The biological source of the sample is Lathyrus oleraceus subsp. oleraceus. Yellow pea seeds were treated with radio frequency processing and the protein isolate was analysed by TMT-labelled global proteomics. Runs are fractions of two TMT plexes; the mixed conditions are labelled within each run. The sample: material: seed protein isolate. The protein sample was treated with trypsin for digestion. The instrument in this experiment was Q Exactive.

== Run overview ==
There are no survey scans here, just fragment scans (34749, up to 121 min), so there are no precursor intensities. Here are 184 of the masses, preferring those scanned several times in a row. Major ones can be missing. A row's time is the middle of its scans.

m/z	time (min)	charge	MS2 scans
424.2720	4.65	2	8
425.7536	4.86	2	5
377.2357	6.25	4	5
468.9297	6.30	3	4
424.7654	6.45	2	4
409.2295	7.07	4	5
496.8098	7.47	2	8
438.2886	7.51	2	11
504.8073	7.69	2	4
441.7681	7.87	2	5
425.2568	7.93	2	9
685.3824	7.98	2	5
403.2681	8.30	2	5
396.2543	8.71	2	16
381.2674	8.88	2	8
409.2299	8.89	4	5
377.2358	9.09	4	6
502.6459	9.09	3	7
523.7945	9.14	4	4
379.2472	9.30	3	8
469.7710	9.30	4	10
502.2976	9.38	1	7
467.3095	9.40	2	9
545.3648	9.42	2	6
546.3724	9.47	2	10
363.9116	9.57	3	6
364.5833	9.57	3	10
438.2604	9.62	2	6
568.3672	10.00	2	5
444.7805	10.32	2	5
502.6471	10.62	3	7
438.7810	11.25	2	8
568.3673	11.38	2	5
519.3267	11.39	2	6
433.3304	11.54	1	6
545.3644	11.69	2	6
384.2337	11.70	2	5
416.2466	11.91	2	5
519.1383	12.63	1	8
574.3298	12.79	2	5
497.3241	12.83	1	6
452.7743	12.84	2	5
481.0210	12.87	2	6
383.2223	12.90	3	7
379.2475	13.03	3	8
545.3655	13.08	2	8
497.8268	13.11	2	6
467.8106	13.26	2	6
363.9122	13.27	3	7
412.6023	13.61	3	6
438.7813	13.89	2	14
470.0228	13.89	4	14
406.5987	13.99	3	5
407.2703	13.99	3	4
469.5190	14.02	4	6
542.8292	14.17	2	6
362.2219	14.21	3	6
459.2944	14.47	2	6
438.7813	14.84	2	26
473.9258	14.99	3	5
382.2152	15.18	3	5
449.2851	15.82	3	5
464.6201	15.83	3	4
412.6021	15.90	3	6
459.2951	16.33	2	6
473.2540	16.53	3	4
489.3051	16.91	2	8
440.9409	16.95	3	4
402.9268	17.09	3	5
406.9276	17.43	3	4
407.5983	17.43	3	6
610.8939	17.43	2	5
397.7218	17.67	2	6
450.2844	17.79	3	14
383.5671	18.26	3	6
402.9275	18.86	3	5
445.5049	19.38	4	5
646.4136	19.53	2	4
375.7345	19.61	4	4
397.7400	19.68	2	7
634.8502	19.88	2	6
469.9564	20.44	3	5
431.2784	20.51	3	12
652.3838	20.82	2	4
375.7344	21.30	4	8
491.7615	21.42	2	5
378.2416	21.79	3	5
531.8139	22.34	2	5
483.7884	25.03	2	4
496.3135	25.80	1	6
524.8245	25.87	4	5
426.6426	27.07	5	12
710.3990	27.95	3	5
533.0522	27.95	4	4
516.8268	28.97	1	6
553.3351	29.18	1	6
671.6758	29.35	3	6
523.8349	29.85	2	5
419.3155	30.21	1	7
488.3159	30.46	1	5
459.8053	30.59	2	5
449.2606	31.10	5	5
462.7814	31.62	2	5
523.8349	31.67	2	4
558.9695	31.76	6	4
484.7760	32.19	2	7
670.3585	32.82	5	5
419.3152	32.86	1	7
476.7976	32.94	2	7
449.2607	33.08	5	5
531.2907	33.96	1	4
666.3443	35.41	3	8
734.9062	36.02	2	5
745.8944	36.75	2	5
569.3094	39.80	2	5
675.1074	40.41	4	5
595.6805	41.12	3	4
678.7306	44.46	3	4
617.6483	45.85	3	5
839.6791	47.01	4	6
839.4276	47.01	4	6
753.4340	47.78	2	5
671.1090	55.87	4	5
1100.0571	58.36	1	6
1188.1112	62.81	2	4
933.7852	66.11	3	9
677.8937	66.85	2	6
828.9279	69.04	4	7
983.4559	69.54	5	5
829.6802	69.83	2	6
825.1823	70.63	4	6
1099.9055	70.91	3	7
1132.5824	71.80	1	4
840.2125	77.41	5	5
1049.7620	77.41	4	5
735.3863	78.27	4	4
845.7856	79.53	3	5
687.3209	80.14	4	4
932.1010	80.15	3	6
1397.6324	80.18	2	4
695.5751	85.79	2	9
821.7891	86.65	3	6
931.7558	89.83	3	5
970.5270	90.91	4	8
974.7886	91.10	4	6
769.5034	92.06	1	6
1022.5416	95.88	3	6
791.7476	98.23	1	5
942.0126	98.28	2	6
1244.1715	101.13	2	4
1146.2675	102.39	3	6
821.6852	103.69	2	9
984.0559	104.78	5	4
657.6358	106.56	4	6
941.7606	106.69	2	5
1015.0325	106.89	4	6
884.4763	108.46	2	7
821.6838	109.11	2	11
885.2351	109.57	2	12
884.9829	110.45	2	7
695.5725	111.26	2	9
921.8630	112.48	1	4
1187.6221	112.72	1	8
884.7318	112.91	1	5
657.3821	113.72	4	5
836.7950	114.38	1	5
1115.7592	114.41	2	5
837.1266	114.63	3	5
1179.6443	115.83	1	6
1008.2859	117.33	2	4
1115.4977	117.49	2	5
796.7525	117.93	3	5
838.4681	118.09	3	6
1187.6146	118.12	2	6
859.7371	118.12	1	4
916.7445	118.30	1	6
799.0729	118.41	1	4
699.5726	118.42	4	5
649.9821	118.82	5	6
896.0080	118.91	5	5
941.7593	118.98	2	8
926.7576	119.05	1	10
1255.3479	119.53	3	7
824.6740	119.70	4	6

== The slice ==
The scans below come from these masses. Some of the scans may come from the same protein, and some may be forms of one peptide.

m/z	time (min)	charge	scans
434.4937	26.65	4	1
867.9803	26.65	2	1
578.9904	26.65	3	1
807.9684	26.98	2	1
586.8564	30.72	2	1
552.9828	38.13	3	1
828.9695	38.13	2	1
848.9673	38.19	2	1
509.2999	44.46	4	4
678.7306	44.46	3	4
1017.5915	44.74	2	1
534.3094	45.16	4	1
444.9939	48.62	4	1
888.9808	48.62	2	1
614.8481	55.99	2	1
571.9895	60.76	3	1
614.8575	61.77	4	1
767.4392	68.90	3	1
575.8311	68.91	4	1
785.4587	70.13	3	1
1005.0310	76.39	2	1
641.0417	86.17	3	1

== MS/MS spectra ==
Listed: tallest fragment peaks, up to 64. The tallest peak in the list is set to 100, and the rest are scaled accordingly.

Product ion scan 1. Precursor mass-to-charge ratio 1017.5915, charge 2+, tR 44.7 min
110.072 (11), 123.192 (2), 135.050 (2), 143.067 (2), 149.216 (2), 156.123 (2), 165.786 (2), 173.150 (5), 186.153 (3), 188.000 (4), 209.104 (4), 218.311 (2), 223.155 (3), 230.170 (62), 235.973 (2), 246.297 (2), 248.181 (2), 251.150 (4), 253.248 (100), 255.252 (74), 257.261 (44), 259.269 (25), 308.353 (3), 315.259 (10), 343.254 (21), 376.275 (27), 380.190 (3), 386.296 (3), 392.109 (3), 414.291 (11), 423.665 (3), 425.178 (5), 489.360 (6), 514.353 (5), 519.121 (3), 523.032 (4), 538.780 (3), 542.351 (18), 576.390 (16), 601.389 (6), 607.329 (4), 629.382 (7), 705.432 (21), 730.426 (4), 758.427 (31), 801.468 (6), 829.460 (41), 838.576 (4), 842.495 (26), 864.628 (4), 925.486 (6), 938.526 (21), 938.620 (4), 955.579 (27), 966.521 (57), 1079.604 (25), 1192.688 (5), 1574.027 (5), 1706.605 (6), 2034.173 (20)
Fragment ions: 376.28 is y1; 489.36 is y2; 576.39 is y3; 705.43 is y4; 842.50 is y5; 955.58 is y6; 343.25 is b1; 414.29 is b2; 542.35 is b3; 629.38 is b4; 758.43 is b5; 829.46 is b6; 966.52 is b7; 1079.60 is b8; 1192.69 is b9; 315.26 is a1; 386.30 is a2; 514.35 is a3; 601.39 is a4; 730.43 is a5; 801.47 is a6; 938.53 is a7; 2034.17 is p; 209.10 is internal AH; 223.16 is internal HI-CO; 251.15 is internal HI; 380.19 is internal IHE; 425.18 is internal SEAH; 110.07 is Imm-H; 230.17 is cleaved tag
Peptide: (tmt)-LAQSEAHIIHESLK(tmt)
Estimated confidence: confident, 99%
Protein: Annexin (KIW84_056064, A0A9D4WX61)

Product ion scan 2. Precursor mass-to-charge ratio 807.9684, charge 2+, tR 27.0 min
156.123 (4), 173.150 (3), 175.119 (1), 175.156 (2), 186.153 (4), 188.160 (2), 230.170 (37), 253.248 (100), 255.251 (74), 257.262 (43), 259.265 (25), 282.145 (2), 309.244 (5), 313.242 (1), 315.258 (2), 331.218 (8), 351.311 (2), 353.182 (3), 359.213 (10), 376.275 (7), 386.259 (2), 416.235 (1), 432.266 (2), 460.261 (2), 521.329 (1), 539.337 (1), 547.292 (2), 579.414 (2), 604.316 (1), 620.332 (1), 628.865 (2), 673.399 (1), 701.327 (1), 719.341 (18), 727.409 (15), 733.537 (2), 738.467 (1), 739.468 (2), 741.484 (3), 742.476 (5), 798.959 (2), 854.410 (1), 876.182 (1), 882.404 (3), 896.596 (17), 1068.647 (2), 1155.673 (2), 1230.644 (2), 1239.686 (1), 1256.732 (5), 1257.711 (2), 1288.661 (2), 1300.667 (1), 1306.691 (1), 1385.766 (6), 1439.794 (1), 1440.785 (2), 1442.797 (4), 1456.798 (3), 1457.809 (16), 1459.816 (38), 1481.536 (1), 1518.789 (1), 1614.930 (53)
Fragment ions: 376.28 is y1; 733.54 is y2; 896.60 is y3; 1068.65 is y5; 1155.67 is y6; 1256.73 is y7; 628.87 is y7^2+; 359.21 is b1; 460.26 is b2; 547.29 is b3; 604.32 is b4; 719.34 is b5; 882.40 is b6; 620.33 is b7^2+; 701.33 is b5-H2O; 331.22 is a1; 432.27 is a2; 854.41 is a6; 798.96 is p-H2O^2+; 1614.93 is p; 230.17 is cleaved tag
Peptide: (tmt)-ETSGDYK(tmt)K(tmt)
Estimated confidence: confident, 99%
Protein: Annexin (KIW84_056064, A0A9D4WX61)

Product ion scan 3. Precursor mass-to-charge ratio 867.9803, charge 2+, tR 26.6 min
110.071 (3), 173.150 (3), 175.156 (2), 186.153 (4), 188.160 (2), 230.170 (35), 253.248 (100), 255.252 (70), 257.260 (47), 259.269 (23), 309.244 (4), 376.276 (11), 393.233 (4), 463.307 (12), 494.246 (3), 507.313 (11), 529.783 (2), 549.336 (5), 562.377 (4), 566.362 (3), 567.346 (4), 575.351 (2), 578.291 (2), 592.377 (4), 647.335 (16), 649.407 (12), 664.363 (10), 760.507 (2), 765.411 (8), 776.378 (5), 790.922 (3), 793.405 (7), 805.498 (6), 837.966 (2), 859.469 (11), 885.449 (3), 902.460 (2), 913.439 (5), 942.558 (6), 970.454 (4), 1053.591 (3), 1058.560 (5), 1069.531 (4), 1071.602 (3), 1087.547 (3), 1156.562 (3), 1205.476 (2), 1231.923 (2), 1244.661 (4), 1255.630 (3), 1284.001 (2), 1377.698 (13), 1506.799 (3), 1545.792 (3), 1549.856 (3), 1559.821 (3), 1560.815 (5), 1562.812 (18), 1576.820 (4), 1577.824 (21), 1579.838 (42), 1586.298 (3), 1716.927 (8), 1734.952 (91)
Fragment ions: 376.28 is y1; 463.31 is y2; 562.38 is y3; 649.41 is y4; 805.50 is y6; 942.56 is y7; 1071.60 is y8; 393.23 is b1; 549.34 is b2; 664.36 is b3; 793.41 is b4; 494.25 is b6^2+; 1053.59 is y8-H2O; 647.34 is b3-NH3; 776.38 is b4-NH3; 913.44 is b5-NH3; 970.45 is b6-NH3; 1069.53 is b7-NH3; 1156.56 is b8-NH3; 578.29 is b8-H2O^2+; 1255.63 is b9-NH3; 765.41 is a4; 859.47 is p-NH3^2+; 1734.95 is p; 110.07 is Imm-H; 230.17 is cleaved tag
Peptide: (tmt)-YRDEHGVSVSK(tmt)
Estimated confidence: confident, 99%
Protein: Annexin (KIW84_056064, A0A9D4WX61)

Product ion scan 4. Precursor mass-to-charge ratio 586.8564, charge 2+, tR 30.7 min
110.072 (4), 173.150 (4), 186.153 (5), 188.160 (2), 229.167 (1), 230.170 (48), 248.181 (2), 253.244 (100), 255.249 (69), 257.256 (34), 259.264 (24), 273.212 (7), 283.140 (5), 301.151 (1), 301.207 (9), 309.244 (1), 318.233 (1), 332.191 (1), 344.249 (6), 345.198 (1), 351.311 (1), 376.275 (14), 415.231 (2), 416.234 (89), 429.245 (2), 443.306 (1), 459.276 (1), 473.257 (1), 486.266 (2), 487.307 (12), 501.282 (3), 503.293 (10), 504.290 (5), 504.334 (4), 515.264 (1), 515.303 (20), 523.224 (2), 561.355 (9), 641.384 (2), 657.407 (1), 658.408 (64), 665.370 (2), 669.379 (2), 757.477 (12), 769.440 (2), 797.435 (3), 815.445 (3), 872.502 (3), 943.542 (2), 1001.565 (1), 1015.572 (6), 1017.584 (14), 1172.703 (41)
Fragment ions: 376.28 is y1; 504.33 is y2; 561.36 is y3; 658.41 is y4; 757.48 is y5; 872.50 is y6; 301.21 is b1; 416.23 is b2; 515.30 is b3; 669.38 is b5; 797.44 is b6; 641.38 is y4-NH3; 273.21 is a1; 487.31 is a3; 769.44 is a6; 1172.70 is p; 283.14 is internal PGQ; 230.17 is cleaved tag
Peptide: (tmt)-ADVPGQK(tmt)
Estimated confidence: confident, 99%
Protein: ATP synthase subunit O, mitochondrial (KIW84_055786, A0A9D5AKD5)

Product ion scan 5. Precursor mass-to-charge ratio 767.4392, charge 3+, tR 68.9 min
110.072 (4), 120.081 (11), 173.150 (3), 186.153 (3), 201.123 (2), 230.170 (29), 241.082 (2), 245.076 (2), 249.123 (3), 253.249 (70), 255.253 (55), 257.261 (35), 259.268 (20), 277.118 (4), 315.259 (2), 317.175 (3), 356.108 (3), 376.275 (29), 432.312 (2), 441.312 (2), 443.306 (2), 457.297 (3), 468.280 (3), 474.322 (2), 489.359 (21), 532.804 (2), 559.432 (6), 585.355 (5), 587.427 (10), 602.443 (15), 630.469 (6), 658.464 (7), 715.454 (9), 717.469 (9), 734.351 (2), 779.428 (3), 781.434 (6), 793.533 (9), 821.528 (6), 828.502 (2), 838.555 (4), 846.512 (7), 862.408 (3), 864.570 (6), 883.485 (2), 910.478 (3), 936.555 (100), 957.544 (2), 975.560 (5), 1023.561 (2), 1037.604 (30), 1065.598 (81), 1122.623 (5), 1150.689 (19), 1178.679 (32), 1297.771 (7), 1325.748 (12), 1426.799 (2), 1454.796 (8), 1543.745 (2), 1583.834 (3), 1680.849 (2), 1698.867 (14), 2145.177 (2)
Fragment ions: 376.28 is y1; 489.36 is y2; 602.44 is y3; 717.47 is y4; 846.51 is y5; 975.56 is y6; 1122.62 is y7; 587.43 is b1; 658.46 is b2; 821.53 is b3; 936.56 is b4; 1065.60 is b5; 1178.68 is b6; 1325.75 is b7; 1454.80 is b8; 1583.83 is b9; 1698.87 is b10; 828.50 is y5-H2O; 957.54 is y6-H2O; 1680.85 is b10-H2O; 559.43 is a1; 630.47 is a2; 793.53 is a3; 1037.60 is a5; 1150.69 is a6; 1426.80 is a8; 245.08 is internal DE; 249.12 is internal FE-CO; 277.12 is internal FE; 120.08 is Imm-F; 230.17 is cleaved tag
Peptide: (tmt)-K(tmt)AYDELFEEDLLK(tmt)
Estimated confidence: confident, 99%
Protein: Annexin (KIW84_056064, A0A9D4WX61)

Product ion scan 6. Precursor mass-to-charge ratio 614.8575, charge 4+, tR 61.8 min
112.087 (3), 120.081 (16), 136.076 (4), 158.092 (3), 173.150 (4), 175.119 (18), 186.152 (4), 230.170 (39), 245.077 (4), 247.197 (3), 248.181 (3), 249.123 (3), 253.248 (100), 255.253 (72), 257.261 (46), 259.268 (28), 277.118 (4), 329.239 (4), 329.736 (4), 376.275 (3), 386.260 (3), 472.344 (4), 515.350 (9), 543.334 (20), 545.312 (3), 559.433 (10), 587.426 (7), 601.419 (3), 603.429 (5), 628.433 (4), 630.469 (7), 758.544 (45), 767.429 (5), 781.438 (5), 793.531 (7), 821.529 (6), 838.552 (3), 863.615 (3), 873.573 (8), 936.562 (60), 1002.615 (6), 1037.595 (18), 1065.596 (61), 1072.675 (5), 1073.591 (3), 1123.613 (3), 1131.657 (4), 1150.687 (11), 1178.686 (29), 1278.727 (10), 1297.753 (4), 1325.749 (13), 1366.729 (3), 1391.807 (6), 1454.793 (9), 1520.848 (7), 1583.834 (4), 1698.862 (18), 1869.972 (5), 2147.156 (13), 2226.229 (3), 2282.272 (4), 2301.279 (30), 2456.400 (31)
Compared with scan 5, this peptide measures about 156.11 Da heavier. The peaks in common include scan 5's b3, b4, b5, b6, b7, b8, b9 and b10. Moved by the same mass: scan 5's y3 to 758.54 (y4 here), y4 to 873.57 (y5 here), y5 to 1002.62 (y6 here), y6 to 1131.66 (y7 here), y7 to 1278.73 (y8 here).
Fragment ions: 175.12 is y1; 758.54 is y4; 873.57 is y5; 1002.62 is y6; 1131.66 is y7; 1278.73 is y8; 1391.81 is y9; 1520.85 is y10; 1869.97 is y13; 587.43 is b1; 329.74 is b2^2+; 821.53 is b3; 936.56 is b4; 1065.60 is b5; 1178.69 is b6; 1325.75 is b7; 1454.79 is b8; 1583.83 is b9; 1698.86 is b10; 2282.27 is b13; 158.09 is y1-NH3; 515.35 is y2-NH3; 628.43 is y3-NH3; 559.43 is a1; 630.47 is a2; 793.53 is a3; 1150.69 is a6; 1297.75 is a7; 2456.40 is p; 245.08 is internal DE; 249.12 is internal FE-CO; 277.12 is internal FE; 112.09 is Imm-R-NH3; 120.08 is Imm-F; 136.08 is Imm-Y; 230.17 is cleaved tag
Peptide: (tmt)-K(tmt)AYDELFEEDLLK(tmt)R
Estimated confidence: confident, 99%
Protein: Annexin (KIW84_056064, A0A9D4WX61)

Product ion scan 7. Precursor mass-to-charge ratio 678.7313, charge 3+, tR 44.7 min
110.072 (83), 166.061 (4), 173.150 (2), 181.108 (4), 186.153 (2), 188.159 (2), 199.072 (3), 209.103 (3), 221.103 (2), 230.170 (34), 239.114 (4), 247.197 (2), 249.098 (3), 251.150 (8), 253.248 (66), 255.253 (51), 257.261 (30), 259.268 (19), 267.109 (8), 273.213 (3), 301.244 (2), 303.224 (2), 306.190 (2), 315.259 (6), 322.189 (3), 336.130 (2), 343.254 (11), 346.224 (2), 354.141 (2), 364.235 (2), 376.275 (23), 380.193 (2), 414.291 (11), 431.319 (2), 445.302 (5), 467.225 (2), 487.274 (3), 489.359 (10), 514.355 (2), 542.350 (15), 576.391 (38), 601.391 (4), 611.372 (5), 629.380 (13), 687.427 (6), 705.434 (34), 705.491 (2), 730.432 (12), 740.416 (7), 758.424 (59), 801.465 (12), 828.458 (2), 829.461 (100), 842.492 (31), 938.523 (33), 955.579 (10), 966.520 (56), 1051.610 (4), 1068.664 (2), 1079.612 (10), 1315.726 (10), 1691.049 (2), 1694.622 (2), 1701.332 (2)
The same neutral mass as scan 1, in a different charge state and at about the same time. The peaks in common include scan 1's b7, b8, y1, y2, y3, y4, y5 and y6.
Fragment ions: 376.28 is y1; 489.36 is y2; 576.39 is y3; 705.43 is y4; 842.49 is y5; 955.58 is y6; 1068.66 is y7; 343.25 is b1; 414.29 is b2; 542.35 is b3; 629.38 is b4; 758.42 is b5; 829.46 is b6; 966.52 is b7; 1079.61 is b8; 687.43 is y4-H2O; 611.37 is b4-H2O; 740.42 is b5-H2O; 315.26 is a1; 514.36 is a3; 730.43 is a5; 801.47 is a6; 938.52 is a7; 1051.61 is a8; 181.11 is internal AH-CO; 209.10 is internal AH; 239.11 is internal HE-CO; 249.10 is internal HE-H2O; 251.15 is internal HI; 267.11 is internal HE; 322.19 is internal AHI; 336.13 is internal HES-H2O; 354.14 is internal HES; 364.24 is internal HII; 380.19 is internal IHE; 467.23 is internal IHES; 110.07 is Imm-H; 230.17 is cleaved tag
Peptide: (tmt)-LAQSEAHIIHESLK(tmt)
Estimated confidence: confident, 99%
Protein: Annexin (KIW84_056064, A0A9D4WX61)

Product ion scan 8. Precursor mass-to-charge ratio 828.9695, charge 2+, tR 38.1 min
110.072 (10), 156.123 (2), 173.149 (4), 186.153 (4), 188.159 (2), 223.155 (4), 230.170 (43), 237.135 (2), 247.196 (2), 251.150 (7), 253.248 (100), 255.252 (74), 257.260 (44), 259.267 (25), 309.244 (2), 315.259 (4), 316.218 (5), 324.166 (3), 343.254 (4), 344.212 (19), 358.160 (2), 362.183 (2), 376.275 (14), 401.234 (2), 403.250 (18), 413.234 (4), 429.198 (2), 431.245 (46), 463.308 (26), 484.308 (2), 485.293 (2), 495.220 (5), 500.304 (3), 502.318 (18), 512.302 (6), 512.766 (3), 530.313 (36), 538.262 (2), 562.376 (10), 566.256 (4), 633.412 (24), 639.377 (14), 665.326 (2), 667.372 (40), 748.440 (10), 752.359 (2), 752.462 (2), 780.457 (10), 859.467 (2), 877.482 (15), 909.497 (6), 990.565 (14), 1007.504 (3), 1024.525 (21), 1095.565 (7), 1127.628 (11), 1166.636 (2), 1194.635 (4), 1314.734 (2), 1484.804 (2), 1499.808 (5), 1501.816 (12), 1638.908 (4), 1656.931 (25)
Fragment ions: 376.28 is y1; 463.31 is y2; 562.38 is y3; 633.41 is y4; 748.44 is y5; 877.48 is y6; 990.57 is y7; 1127.63 is y8; 344.21 is b1; 431.25 is b2; 530.31 is b3; 667.37 is b4; 780.46 is b5; 909.50 is b6; 1024.53 is b7; 512.77 is b7^2+; 1095.57 is b8; 1194.64 is b9; 859.47 is y6-H2O; 413.23 is b2-H2O; 512.30 is b3-H2O; 1007.50 is b7-NH3; 316.22 is a1; 403.25 is a2; 502.32 is a3; 639.38 is a4; 752.46 is a5; 1166.64 is a9; 1656.93 is p; 223.16 is internal HL-CO; 237.14 is internal VH; 251.15 is internal HL; 324.17 is internal SVH; 358.16 is internal LED; 429.20 is internal LEDA; 495.22 is internal HLED; 110.07 is Imm-H; 230.17 is cleaved tag
Peptide: (tmt)-NSVHLEDAVSK(tmt)
Estimated confidence: confident, 99%
Protein: Annexin (KIW84_056064, A0A9D4WX61)

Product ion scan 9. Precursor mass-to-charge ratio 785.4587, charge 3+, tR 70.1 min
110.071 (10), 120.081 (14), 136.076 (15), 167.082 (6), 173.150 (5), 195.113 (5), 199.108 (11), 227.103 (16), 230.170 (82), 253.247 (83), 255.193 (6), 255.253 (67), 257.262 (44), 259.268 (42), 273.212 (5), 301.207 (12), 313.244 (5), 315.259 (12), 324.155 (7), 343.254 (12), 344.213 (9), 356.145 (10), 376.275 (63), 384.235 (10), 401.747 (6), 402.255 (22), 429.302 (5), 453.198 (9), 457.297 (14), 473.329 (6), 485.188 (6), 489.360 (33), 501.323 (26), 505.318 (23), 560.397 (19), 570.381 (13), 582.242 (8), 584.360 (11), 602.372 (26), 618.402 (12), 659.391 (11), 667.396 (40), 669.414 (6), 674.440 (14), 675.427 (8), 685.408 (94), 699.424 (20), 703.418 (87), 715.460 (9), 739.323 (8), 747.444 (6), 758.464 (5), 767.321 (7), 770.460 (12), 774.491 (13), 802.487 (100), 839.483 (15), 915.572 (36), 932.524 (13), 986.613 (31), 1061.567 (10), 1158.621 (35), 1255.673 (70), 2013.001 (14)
Fragment ions: 376.28 is y1; 489.36 is y2; 560.40 is y3; 674.44 is y4; 932.52 is y6; 1061.57 is y7; 1158.62 is y8; 1255.67 is y9; 301.21 is b1; 402.26 is b2; 501.32 is b3; 602.37 is b4; 703.42 is b5; 802.49 is b6; 915.57 is b7; 986.61 is b8; 584.36 is b4-H2O; 685.41 is b5-H2O; 273.21 is a1; 473.33 is a3; 675.43 is a5; 774.49 is a6; 195.11 is internal PP; 199.11 is internal PE-CO; 227.10 is internal PE; 324.16 is internal PPE; 356.15 is internal PEE; 453.20 is internal PPEE; 485.19 is internal PEEE; 582.24 is internal PPEEE; 230.17 is cleaved tag
Peptide: (tmt)-ATVTTVIALPPEEENALK(tmt)
Estimated confidence: confident, 99%
Protein: ATP synthase subunit O, mitochondrial (KIW84_055786, A0A9D5AKD5)

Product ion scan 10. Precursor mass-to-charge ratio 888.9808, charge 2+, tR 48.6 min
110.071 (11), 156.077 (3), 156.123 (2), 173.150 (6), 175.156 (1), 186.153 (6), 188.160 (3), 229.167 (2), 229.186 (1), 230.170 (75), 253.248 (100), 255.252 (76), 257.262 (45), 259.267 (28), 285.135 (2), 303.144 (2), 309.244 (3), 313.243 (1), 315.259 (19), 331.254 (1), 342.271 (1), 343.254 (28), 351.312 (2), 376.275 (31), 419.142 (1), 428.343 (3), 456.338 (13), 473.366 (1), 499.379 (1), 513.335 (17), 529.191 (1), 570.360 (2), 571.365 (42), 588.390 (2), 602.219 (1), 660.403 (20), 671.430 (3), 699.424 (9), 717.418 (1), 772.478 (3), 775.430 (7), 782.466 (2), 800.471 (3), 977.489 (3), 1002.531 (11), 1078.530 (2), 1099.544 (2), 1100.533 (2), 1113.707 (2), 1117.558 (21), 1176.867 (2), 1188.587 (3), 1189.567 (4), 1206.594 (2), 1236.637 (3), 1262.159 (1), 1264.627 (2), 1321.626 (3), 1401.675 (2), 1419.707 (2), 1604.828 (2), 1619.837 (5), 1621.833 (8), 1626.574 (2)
Fragment ions: 376.28 is y1; 513.34 is y2; 660.40 is y3; 775.43 is y4; 977.49 is y6; 1078.53 is y7; 1206.59 is y8; 1321.63 is y9; 343.25 is b1; 456.34 is b2; 571.37 is b3; 699.42 is b4; 800.47 is b5; 1002.53 is b7; 1117.56 is b8; 1264.63 is b9; 1401.68 is b10; 1188.59 is y8-H2O; 1189.57 is y8-NH3; 782.47 is b5-H2O; 1099.54 is b8-H2O; 1100.53 is b8-NH3; 315.26 is a1; 428.34 is a2; 671.43 is a4; 772.48 is a5; 1236.64 is a9; 419.14 is internal TSDD; 110.07 is Imm-H; 230.17 is cleaved tag
Peptide: (tmt)-LLDQTSDDFHK(tmt)
Estimated confidence: confident, 99%
Protein: Annexin (KIW84_056064, A0A9D4WX61)

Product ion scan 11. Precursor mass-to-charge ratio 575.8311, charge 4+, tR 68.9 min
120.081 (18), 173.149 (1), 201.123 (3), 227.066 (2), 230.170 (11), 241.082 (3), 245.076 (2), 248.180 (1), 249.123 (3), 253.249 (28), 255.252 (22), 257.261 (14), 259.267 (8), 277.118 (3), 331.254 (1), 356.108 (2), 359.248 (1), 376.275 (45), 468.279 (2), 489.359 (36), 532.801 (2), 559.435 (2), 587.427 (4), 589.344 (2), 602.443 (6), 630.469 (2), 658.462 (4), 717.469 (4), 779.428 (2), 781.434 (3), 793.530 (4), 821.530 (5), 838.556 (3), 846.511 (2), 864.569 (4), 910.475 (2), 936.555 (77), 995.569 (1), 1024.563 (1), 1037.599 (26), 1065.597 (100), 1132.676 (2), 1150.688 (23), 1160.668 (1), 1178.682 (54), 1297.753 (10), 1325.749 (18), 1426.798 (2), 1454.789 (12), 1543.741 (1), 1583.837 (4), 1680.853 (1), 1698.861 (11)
Same neutral mass as scan 5, in a different charge state and at about the same time. Recurring here: scan 5's b8, b9, b10, y1, y2, y3, y4 and y5.
Fragment ions: 376.28 is y1; 489.36 is y2; 602.44 is y3; 717.47 is y4; 846.51 is y5; 587.43 is b1; 658.46 is b2; 821.53 is b3; 936.56 is b4; 1065.60 is b5; 1178.68 is b6; 1325.75 is b7; 1454.79 is b8; 1583.84 is b9; 1698.86 is b10; 359.25 is y1-NH3; 1160.67 is b6-H2O; 1680.85 is b10-H2O; 559.44 is a1; 630.47 is a2; 793.53 is a3; 1037.60 is a5; 1150.69 is a6; 1297.75 is a7; 1426.80 is a8; 227.07 is internal DE-H2O; 245.08 is internal DE; 249.12 is internal FE-CO; 277.12 is internal FE; 120.08 is Imm-F; 230.17 is cleaved tag
Peptide: (tmt)-K(tmt)AYDELFEEDLLK(tmt)
Estimated confidence: confident, 99%
Protein: Annexin (KIW84_056064, A0A9D4WX61)

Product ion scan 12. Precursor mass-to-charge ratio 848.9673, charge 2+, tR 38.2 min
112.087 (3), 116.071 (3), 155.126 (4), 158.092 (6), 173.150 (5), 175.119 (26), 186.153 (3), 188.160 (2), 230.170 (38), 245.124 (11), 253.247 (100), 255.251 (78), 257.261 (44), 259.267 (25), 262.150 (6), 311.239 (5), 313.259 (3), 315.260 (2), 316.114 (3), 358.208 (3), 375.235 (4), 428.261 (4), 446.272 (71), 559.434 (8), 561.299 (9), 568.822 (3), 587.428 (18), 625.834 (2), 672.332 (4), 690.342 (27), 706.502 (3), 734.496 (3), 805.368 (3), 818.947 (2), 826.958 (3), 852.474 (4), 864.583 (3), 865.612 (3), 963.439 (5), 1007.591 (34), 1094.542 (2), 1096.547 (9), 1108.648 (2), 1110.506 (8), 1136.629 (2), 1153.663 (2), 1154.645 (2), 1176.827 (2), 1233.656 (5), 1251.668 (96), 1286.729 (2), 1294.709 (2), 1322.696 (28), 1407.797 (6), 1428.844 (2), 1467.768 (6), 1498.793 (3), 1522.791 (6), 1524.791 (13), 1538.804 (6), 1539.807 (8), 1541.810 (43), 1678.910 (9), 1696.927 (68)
Fragment ions: 175.12 is y1; 262.15 is y2; 375.24 is y3; 446.27 is y4; 561.30 is y5; 690.34 is y6; 805.37 is y7; 963.44 is y9; 1110.51 is y10; 587.43 is b1; 734.50 is b2; 1007.59 is b5; 1136.63 is b6; 568.82 is b6^2+; 1251.67 is b7; 1322.70 is b8; 158.09 is y1-NH3; 245.12 is y2-NH3; 358.21 is y3-NH3; 428.26 is y4-H2O; 672.33 is y6-H2O; 1233.66 is b7-H2O; 559.43 is a1; 706.50 is a2; 1294.71 is a8; 1696.93 is p; 316.11 is internal EDA; 112.09 is Imm-R-NH3; 230.17 is cleaved tag
Peptide: (tmt)-K(tmt)FGTDEDALSR
Estimated confidence: confident, 99%
Protein: Annexin (KIW84_056064, A0A9D4WX61)

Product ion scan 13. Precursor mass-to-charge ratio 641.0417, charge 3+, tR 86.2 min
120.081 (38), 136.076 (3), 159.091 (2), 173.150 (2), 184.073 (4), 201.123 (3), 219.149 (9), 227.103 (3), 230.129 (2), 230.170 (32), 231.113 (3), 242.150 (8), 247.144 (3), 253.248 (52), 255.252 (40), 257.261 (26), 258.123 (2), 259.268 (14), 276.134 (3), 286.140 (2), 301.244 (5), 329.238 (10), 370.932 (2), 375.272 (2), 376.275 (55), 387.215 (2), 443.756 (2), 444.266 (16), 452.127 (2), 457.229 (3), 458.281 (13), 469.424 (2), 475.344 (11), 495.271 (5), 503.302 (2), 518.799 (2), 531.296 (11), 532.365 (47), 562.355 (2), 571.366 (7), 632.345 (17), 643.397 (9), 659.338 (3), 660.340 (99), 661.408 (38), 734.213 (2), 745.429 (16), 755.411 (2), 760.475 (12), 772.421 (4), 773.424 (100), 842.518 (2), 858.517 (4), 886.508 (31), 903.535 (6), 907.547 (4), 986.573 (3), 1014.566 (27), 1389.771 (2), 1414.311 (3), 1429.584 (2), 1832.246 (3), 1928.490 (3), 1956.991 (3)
Fragment ions: 376.28 is y1; 475.34 is y2; 532.37 is y3; 661.41 is y4; 760.48 is y5; 907.55 is y6; 329.24 is b1; 444.27 is b2; 531.30 is b3; 660.34 is b4; 773.42 is b5; 886.51 is b6; 1014.57 is b7; 643.40 is y4-H2O; 755.41 is b5-H2O; 301.24 is a1; 503.30 is a3; 632.35 is a4; 745.43 is a5; 858.52 is a6; 986.57 is a7; 219.15 is internal FV-CO; 242.15 is internal LQ; 247.14 is internal FV; 276.13 is internal QF; 286.14 is internal VEG; 120.08 is Imm-F; 230.17 is cleaved tag
Peptide: (tmt)-VDSELLQFVEGVK(tmt)
Estimated confidence: confident, 99%
Protein: ATP synthase subunit O, mitochondrial (KIW84_055786, A0A9D5AKD5)

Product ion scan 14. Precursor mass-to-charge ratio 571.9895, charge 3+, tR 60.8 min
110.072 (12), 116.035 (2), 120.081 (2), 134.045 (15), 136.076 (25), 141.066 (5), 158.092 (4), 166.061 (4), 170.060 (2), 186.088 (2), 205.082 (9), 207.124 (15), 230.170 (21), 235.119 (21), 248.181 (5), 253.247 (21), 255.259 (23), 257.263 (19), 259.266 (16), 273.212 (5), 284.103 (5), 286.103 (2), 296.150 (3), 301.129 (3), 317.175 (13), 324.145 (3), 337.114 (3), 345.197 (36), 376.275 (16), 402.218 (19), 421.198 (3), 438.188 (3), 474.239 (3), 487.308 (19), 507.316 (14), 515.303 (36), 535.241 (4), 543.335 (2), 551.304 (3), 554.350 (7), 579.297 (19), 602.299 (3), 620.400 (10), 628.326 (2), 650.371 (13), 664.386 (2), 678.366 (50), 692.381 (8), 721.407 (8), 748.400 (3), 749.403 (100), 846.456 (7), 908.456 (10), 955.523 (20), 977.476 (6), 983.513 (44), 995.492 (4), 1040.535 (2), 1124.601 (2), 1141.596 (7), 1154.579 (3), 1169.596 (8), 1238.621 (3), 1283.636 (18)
Fragment ions: 376.28 is y1; 507.32 is y2; 620.40 is y3; 579.30 is b3; 692.38 is b4; 908.46 is b6; 995.49 is b7; 977.48 is b7-H2O; 551.30 is a3; 664.39 is a4; 136.08 is Imm-Y; 230.17 is cleaved tag
Peptide: (tmt)-YGEITDSVIMK(tmt)
Estimated confidence: probable, 90%
Protein: RRM domain-containing protein (KIW84_011376, A0A9D5BER9)

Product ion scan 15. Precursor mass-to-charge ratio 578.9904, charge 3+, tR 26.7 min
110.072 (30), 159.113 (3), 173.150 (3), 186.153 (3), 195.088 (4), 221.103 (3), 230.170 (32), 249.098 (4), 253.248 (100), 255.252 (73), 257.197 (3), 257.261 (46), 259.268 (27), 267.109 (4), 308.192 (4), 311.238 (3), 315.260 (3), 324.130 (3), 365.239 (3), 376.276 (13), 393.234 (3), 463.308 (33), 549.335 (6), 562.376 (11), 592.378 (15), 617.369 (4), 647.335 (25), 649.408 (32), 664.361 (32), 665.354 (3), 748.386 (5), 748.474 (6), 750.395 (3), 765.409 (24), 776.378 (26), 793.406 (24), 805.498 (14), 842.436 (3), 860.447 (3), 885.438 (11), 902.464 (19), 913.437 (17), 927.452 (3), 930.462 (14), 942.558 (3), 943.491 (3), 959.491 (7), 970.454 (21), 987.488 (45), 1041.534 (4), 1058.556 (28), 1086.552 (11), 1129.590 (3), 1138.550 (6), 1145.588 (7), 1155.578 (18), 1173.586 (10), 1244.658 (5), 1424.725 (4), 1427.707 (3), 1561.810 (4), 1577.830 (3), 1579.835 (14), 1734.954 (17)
Same neutral mass as scan 3, in a different charge state and at about the same time. The peaks in common include that scan's b3, b4, y1, y2, y3, y4, y6 and y7.
Fragment ions: 376.28 is y1; 463.31 is y2; 562.38 is y3; 649.41 is y4; 748.47 is y5; 805.50 is y6; 942.56 is y7; 393.23 is b1; 549.34 is b2; 664.36 is b3; 793.41 is b4; 930.46 is b5; 987.49 is b6; 1086.55 is b7; 1173.59 is b8; 647.34 is b3-NH3; 776.38 is b4-NH3; 913.44 is b5-NH3; 970.45 is b6-NH3; 1155.58 is b8-H2O; 365.24 is a1; 765.41 is a4; 902.46 is a5; 959.49 is a6; 1058.56 is a7; 1145.59 is a8; 1734.95 is p; 195.09 is internal HG; 249.10 is internal EH-H2O; 267.11 is internal EH; 324.13 is internal EHG; 110.07 is Imm-H; 230.17 is cleaved tag
Peptide: (tmt)-YRDEHGVSVSK(tmt)
Estimated confidence: confident, 99%
Protein: Annexin (KIW84_056064, A0A9D4WX61)

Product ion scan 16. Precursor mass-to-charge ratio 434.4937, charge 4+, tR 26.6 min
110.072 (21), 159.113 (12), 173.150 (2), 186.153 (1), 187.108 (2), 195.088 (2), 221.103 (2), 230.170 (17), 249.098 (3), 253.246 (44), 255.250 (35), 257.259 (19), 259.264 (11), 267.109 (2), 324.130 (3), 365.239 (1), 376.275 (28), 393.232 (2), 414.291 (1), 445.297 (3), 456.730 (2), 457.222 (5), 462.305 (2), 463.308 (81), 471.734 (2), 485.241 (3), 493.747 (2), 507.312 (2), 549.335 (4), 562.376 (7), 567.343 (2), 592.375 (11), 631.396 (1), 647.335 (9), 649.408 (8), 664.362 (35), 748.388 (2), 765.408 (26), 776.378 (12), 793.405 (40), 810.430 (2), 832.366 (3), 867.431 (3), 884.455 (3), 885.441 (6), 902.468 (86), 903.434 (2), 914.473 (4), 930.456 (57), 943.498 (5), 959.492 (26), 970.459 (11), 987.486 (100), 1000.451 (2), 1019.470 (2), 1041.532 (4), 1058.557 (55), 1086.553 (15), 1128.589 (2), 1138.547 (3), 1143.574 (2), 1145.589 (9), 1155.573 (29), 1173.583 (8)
The same neutral mass as scan 3, in a different charge state and at about the same time. Shared peaks include scan 3's b1, b2, b3, b4, y1, y2, y3 and y4.
Fragment ions: 376.28 is y1; 463.31 is y2; 562.38 is y3; 649.41 is y4; 393.23 is b1; 549.34 is b2; 664.36 is b3; 793.41 is b4; 930.46 is b5; 987.49 is b6; 1086.55 is b7; 1173.58 is b8; 445.30 is y2-H2O; 631.40 is y4-H2O; 647.34 is b3-NH3; 776.38 is b4-NH3; 456.73 is b5-H2O^2+; 457.22 is b5-NH3^2+; 970.46 is b6-NH3; 485.24 is b6-H2O^2+; 1155.57 is b8-H2O; 365.24 is a1; 765.41 is a4; 902.47 is a5; 959.49 is a6; 1058.56 is a7; 1145.59 is a8; 159.11 is internal VS-CO; 187.11 is internal VS; 195.09 is internal HG; 249.10 is internal EH-H2O; 267.11 is internal EH; 324.13 is internal EHG; 110.07 is Imm-H; 230.17 is cleaved tag
Peptide: (tmt)-YRDEHGVSVSK(tmt)
Estimated confidence: confident, 99%
Protein: Annexin (KIW84_056064, A0A9D4WX61)

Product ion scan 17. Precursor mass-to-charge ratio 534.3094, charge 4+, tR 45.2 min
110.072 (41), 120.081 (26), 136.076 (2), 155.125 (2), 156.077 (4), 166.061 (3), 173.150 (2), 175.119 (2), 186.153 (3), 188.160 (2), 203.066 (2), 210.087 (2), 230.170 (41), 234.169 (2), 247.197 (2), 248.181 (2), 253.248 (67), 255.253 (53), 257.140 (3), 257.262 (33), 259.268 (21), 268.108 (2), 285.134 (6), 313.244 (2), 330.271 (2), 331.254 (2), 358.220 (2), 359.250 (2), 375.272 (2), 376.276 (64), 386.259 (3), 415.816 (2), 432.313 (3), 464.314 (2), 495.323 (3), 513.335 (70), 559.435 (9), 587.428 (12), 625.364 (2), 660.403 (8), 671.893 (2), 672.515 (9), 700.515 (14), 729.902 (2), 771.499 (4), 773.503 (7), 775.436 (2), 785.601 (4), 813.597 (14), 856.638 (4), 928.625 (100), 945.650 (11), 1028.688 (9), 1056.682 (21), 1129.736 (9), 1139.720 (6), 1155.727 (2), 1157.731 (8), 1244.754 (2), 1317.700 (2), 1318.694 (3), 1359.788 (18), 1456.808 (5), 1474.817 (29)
Relative to scan 10, this peptide measures about 357.26 Da heavier. Recurring here: scan 10's y1, y2, y3 and y4. Shifted by that mass: that scan's b1 to 700.52 (b2 here), b2 to 813.60 (b3 here), b3 to 928.63 (b4 here), b4 to 1056.68 (b5 here), b5 to 1157.73 (b6 here).
Fragment ions: 376.28 is y1; 513.34 is y2; 660.40 is y3; 775.44 is y4; 587.43 is b1; 700.52 is b2; 813.60 is b3; 928.63 is b4; 1056.68 is b5; 1157.73 is b6; 1244.75 is b7; 1359.79 is b8; 1474.82 is b9; 359.25 is y1-NH3; 495.32 is y2-H2O; 1139.72 is b6-H2O; 1456.81 is b9-H2O; 559.44 is a1; 672.52 is a2; 785.60 is a3; 1028.69 is a5; 1129.74 is a6; 203.07 is internal SD; 257.14 is internal FH-CO; 285.13 is internal FH; 110.07 is Imm-H; 120.08 is Imm-F; 230.17 is cleaved tag
Peptide: (tmt)-K(tmt)LLDQTSDDFHK(tmt)
Estimated confidence: confident, 99%
Protein: Annexin (KIW84_056064, A0A9D4WX61)

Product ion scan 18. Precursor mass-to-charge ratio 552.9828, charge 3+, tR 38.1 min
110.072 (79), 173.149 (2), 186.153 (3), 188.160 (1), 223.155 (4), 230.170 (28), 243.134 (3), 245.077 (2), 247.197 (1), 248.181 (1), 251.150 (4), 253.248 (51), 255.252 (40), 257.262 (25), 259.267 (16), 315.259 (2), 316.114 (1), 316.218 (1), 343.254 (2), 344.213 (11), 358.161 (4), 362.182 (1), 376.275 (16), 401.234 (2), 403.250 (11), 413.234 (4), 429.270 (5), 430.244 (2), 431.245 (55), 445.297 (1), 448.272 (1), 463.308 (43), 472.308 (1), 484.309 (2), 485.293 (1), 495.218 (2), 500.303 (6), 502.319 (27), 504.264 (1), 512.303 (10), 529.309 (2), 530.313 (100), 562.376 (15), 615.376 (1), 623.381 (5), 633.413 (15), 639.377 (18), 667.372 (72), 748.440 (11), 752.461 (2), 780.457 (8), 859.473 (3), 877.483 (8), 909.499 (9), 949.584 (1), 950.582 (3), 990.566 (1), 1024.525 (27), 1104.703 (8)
The same neutral mass as scan 8, in a different charge state and at about the same time. The peaks in common include that scan's b7, y1, y2, y3, y4, y5, y6 and y7.
Fragment ions: 376.28 is y1; 463.31 is y2; 562.38 is y3; 633.41 is y4; 748.44 is y5; 877.48 is y6; 990.57 is y7; 344.21 is b1; 431.25 is b2; 530.31 is b3; 667.37 is b4; 780.46 is b5; 909.50 is b6; 1024.53 is b7; 445.30 is y2-H2O; 223.16 is y2-H2O^2+; 859.47 is y6-H2O; 430.24 is y6-H2O^2+; 413.23 is b2-H2O; 512.30 is b3-H2O; 316.22 is a1; 403.25 is a2; 502.32 is a3; 639.38 is a4; 752.46 is a5; 243.13 is internal LE; 245.08 is internal ED; 251.15 is internal HL; 316.11 is internal EDA; 358.16 is internal LED; 495.22 is internal HLED; 110.07 is Imm-H; 230.17 is cleaved tag
Peptide: (tmt)-NSVHLEDAVSK(tmt)
Estimated confidence: confident, 99%
Protein: Annexin (KIW84_056064, A0A9D4WX61)

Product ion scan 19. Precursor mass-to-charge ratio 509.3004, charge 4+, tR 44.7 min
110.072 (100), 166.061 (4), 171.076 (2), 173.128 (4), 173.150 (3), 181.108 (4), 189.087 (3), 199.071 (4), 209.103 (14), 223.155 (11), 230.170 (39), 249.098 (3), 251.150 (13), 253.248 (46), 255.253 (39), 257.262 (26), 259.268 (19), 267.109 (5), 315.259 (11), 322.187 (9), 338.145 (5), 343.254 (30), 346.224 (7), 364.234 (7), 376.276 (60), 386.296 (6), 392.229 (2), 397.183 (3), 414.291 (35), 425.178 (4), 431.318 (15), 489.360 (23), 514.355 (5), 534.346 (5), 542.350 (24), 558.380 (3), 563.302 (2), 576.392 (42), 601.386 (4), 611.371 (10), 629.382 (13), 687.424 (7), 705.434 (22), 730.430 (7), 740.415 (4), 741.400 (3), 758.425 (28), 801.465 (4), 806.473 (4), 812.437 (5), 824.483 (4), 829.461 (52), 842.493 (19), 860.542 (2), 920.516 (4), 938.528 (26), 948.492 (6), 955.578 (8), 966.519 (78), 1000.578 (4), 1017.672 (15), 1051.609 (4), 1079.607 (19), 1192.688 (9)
Same neutral mass as scan 7, in a different charge state and at about the same time. Recurring here: scan 7's b7, b8, y1, y2, y3, y4, y5 and y6.
Fragment ions: 376.28 is y1; 489.36 is y2; 576.39 is y3; 705.43 is y4; 842.49 is y5; 955.58 is y6; 343.25 is b1; 414.29 is b2; 542.35 is b3; 629.38 is b4; 758.43 is b5; 829.46 is b6; 966.52 is b7; 1079.61 is b8; 1192.69 is b9; 558.38 is y3-H2O; 687.42 is y4-H2O; 824.48 is y5-H2O; 611.37 is b4-H2O; 740.42 is b5-H2O; 741.40 is b5-NH3; 812.44 is b6-NH3; 315.26 is a1; 386.30 is a2; 514.36 is a3; 601.39 is a4; 730.43 is a5; 801.47 is a6; 938.53 is a7; 1051.61 is a8; 181.11 is internal AH-CO; 209.10 is internal AH; 223.16 is internal HI-CO; 249.10 is internal HE-H2O; 251.15 is internal HI; 267.11 is internal HE; 322.19 is internal AHI; 338.15 is internal EAH; 364.23 is internal HII; 425.18 is internal SEAH; 110.07 is Imm-H; 230.17 is cleaved tag
Peptide: (tmt)-LAQSEAHIIHESLK(tmt)
Estimated confidence: confident, 99%
Protein: Annexin (KIW84_056064, A0A9D4WX61)

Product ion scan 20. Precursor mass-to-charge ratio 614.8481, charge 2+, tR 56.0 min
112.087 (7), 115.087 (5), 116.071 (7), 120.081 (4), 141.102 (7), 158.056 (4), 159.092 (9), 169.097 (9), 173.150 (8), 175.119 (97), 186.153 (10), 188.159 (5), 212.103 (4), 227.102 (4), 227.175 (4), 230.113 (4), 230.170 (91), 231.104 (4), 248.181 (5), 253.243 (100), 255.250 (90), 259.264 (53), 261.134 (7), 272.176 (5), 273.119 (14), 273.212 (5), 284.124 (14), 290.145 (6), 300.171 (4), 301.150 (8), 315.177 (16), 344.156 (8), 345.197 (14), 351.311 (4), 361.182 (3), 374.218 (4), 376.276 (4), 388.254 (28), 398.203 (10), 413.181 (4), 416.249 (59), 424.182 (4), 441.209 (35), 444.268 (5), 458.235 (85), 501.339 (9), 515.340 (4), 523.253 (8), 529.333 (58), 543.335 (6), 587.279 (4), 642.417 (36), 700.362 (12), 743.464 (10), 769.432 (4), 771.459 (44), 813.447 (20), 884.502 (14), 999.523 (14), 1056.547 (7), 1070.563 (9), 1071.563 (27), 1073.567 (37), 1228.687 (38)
Fragment ions: 175.12 is y1; 290.15 is y2; 361.18 is y3; 458.24 is y4; 587.28 is y5; 700.36 is y6; 813.45 is y7; 416.25 is b1; 529.33 is b2; 642.42 is b3; 771.46 is b4; 273.12 is y2-NH3; 344.16 is y3-NH3; 441.21 is y4-NH3; 388.25 is a1; 501.34 is a2; 743.46 is a4; 1228.69 is p; 141.10 is internal PA-CO; 169.10 is internal PA; 227.10 is internal EP; 227.18 is internal IL; 284.12 is internal PAD; 112.09 is Imm-R-NH3; 159.09 is Imm-W; 230.17 is cleaved tag
Peptide: (tmt)-WILEPADR
Estimated confidence: confident, 99%
Protein: Annexin (KIW84_056064, A0A9D4WX61)

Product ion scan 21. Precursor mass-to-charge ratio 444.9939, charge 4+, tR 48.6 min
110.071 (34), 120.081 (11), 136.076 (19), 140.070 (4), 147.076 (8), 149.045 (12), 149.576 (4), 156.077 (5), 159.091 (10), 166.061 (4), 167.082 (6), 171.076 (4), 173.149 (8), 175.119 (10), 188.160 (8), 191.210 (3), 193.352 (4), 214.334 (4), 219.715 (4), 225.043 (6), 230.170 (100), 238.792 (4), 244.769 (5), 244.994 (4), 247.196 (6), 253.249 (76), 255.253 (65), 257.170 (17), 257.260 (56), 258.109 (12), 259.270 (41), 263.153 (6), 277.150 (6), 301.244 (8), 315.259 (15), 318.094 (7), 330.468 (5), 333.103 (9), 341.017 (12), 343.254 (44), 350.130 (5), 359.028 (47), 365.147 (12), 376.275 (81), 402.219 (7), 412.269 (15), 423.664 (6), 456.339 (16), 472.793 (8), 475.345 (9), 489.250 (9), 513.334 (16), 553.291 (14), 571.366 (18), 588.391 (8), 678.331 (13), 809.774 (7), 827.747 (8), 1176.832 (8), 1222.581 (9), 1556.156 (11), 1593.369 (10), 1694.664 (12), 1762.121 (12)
The same neutral mass as scan 10, at another charge and at about the same time. The peaks in common include scan 10's b1, b2, b3, y1 and y2.
Fragment ions: 376.28 is y1; 513.33 is y2; 257.17 is y2^2+; 489.25 is y6^2+; 343.25 is b1; 456.34 is b2; 571.37 is b3; 315.26 is a1; 318.09 is internal SDD; 110.07 is Imm-H; 120.08 is Imm-F; 230.17 is cleaved tag
Peptide: (tmt)-LLDQTSDDFHK(tmt)
Estimated confidence: confident, 99%
Protein: Annexin (KIW84_056064, A0A9D4WX61)

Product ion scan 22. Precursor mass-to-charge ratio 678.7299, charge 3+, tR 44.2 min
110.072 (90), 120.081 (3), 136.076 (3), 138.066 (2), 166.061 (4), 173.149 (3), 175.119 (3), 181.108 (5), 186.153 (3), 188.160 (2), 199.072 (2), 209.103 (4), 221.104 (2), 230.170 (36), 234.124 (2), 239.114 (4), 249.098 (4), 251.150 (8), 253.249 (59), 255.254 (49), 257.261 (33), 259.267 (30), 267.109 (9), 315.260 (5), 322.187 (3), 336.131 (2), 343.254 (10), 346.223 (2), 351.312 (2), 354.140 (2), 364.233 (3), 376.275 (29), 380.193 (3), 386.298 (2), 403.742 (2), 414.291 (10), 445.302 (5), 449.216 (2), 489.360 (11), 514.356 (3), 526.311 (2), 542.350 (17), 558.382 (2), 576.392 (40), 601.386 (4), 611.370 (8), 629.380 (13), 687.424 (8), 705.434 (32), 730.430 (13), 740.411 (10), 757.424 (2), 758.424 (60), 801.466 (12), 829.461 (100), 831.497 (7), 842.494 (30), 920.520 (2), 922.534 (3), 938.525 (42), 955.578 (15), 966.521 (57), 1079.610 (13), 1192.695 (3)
The same neutral mass as scan 1, in a different charge state. Recurring here: scan 1's b8, b9, y1, y2, y3, y4, y5 and y6.
Fragment ions: 376.28 is y1; 489.36 is y2; 576.39 is y3; 705.43 is y4; 842.49 is y5; 955.58 is y6; 343.25 is b1; 414.29 is b2; 542.35 is b3; 629.38 is b4; 758.42 is b5; 829.46 is b6; 966.52 is b7; 1079.61 is b8; 1192.70 is b9; 558.38 is y3-H2O; 687.42 is y4-H2O; 611.37 is b4-H2O; 740.41 is b5-H2O; 315.26 is a1; 386.30 is a2; 514.36 is a3; 601.39 is a4; 730.43 is a5; 801.47 is a6; 938.53 is a7; 181.11 is internal AH-CO; 209.10 is internal AH; 239.11 is internal HE-CO; 249.10 is internal HE-H2O; 251.15 is internal HI; 267.11 is internal HE; 322.19 is internal AHI; 336.13 is internal HES-H2O; 354.14 is internal HES; 364.23 is internal HII; 380.19 is internal IHE; 110.07 is Imm-H; 230.17 is cleaved tag
Peptide: (tmt)-LAQSEAHIIHESLK(tmt)
Estimated confidence: confident, 99%
Protein: Annexin (KIW84_056064, A0A9D4WX61)

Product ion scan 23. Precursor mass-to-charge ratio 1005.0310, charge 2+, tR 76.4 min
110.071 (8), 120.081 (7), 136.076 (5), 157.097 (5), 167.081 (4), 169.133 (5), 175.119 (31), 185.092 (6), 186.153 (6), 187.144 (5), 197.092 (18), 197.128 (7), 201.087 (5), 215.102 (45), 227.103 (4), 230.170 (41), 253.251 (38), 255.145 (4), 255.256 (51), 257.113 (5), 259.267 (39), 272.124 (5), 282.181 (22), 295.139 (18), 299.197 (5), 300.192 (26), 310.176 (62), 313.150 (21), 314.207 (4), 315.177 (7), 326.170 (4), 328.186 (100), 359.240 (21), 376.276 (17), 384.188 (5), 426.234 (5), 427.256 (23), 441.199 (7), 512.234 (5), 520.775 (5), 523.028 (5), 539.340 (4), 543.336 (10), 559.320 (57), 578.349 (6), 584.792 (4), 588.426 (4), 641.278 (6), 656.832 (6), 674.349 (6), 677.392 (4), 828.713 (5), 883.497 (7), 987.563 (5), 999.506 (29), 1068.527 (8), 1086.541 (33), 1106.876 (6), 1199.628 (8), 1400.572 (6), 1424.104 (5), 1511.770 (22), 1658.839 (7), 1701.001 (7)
Fragment ions: 175.12 is y1; 359.24 is y3; 559.32 is y5; 674.35 is y6; 999.51 is y9; 1086.54 is y10; 1199.63 is y11; 1511.77 is y14; 215.10 is b2; 328.19 is b3; 427.26 is b4; 1068.53 is y10-H2O; 197.09 is b2-H2O; 310.18 is b3-H2O; 300.19 is a3; 157.10 is internal PS-CO; 167.08 is internal PS-H2O; 169.13 is internal PV-CO; 185.09 is internal PS; 197.13 is internal PV; 201.09 is internal AE; 272.12 is internal AEA; 295.14 is internal PSQ-H2O; 313.15 is internal PSQ; 314.21 is internal TIV; 326.17 is internal PVE; 384.19 is internal APSQ; 426.23 is internal PSQI; 441.20 is internal PVED; 512.23 is internal PVEDA; 641.28 is internal PVEDAE
Peptide: (ac)-ATIVAPSQISPVEDAEALR
Estimated confidence: confident, 99%
Protein: Annexin (KIW84_056064, A0A9D4WX61)

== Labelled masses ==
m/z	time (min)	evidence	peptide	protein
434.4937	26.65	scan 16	(tmt)-YRDEHGVSVSK(tmt)	Annexin (A0A9D4WX61)
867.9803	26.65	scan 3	(tmt)-YRDEHGVSVSK(tmt)	Annexin (A0A9D4WX61)
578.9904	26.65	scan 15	(tmt)-YRDEHGVSVSK(tmt)	Annexin (A0A9D4WX61)
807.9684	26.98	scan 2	(tmt)-ETSGDYK(tmt)K(tmt)	Annexin (A0A9D4WX61)
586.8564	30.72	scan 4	(tmt)-ADVPGQK(tmt)	ATP synthase subunit O, mitochondrial (A0A9D5AKD5)
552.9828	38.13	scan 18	(tmt)-NSVHLEDAVSK(tmt)	Annexin (A0A9D4WX61)
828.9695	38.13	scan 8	(tmt)-NSVHLEDAVSK(tmt)	Annexin (A0A9D4WX61)
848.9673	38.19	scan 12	(tmt)-K(tmt)FGTDEDALSR	Annexin (A0A9D4WX61)
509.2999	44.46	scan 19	(tmt)-LAQSEAHIIHESLK(tmt)	Annexin (A0A9D4WX61)
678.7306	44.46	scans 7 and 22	(tmt)-LAQSEAHIIHESLK(tmt)	Annexin (A0A9D4WX61)
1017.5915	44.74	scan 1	(tmt)-LAQSEAHIIHESLK(tmt)	Annexin (A0A9D4WX61)
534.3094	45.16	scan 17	(tmt)-K(tmt)LLDQTSDDFHK(tmt)	Annexin (A0A9D4WX61)
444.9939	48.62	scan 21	(tmt)-LLDQTSDDFHK(tmt)	Annexin (A0A9D4WX61)
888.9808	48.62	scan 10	(tmt)-LLDQTSDDFHK(tmt)	Annexin (A0A9D4WX61)
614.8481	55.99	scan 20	(tmt)-WILEPADR	Annexin (A0A9D4WX61)
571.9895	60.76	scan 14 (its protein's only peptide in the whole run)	(tmt)-YGEITDSVIMK(tmt)	RRM domain-containing protein (A0A9D5BER9) (rests on one peptide)
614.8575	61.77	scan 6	(tmt)-K(tmt)AYDELFEEDLLK(tmt)R	Annexin (A0A9D4WX61)
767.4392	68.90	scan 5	(tmt)-K(tmt)AYDELFEEDLLK(tmt)	Annexin (A0A9D4WX61)
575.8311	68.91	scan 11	(tmt)-K(tmt)AYDELFEEDLLK(tmt)	Annexin (A0A9D4WX61)
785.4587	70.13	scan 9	(tmt)-ATVTTVIALPPEEENALK(tmt)	ATP synthase subunit O, mitochondrial (A0A9D5AKD5)
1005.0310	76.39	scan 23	(ac)-ATIVAPSQISPVEDAEALR	Annexin (A0A9D4WX61)
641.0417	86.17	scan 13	(tmt)-VDSELLQFVEGVK(tmt)	ATP synthase subunit O, mitochondrial (A0A9D5AKD5)

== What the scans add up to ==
- Scans 1, 2, 3, 5, 6, 7, 8, 10, 11, 12, 15, 16, 17, 18, 19, 20, 21, 22 and 23: 11 peptides of Annexin (KIW84_056064, A0A9D4WX61). These scans cover residues 2-20, 50-63, 79-86, 166-179, 208-230, 256-266 and 287-305 of its 315 residues.
- Scans 4, 9 and 13: 3 peptides of ATP synthase subunit O, mitochondrial (KIW84_055786, A0A9D5AKD5). These scans cover residues 44-50, 84-96 and 168-185 of its 244 residues.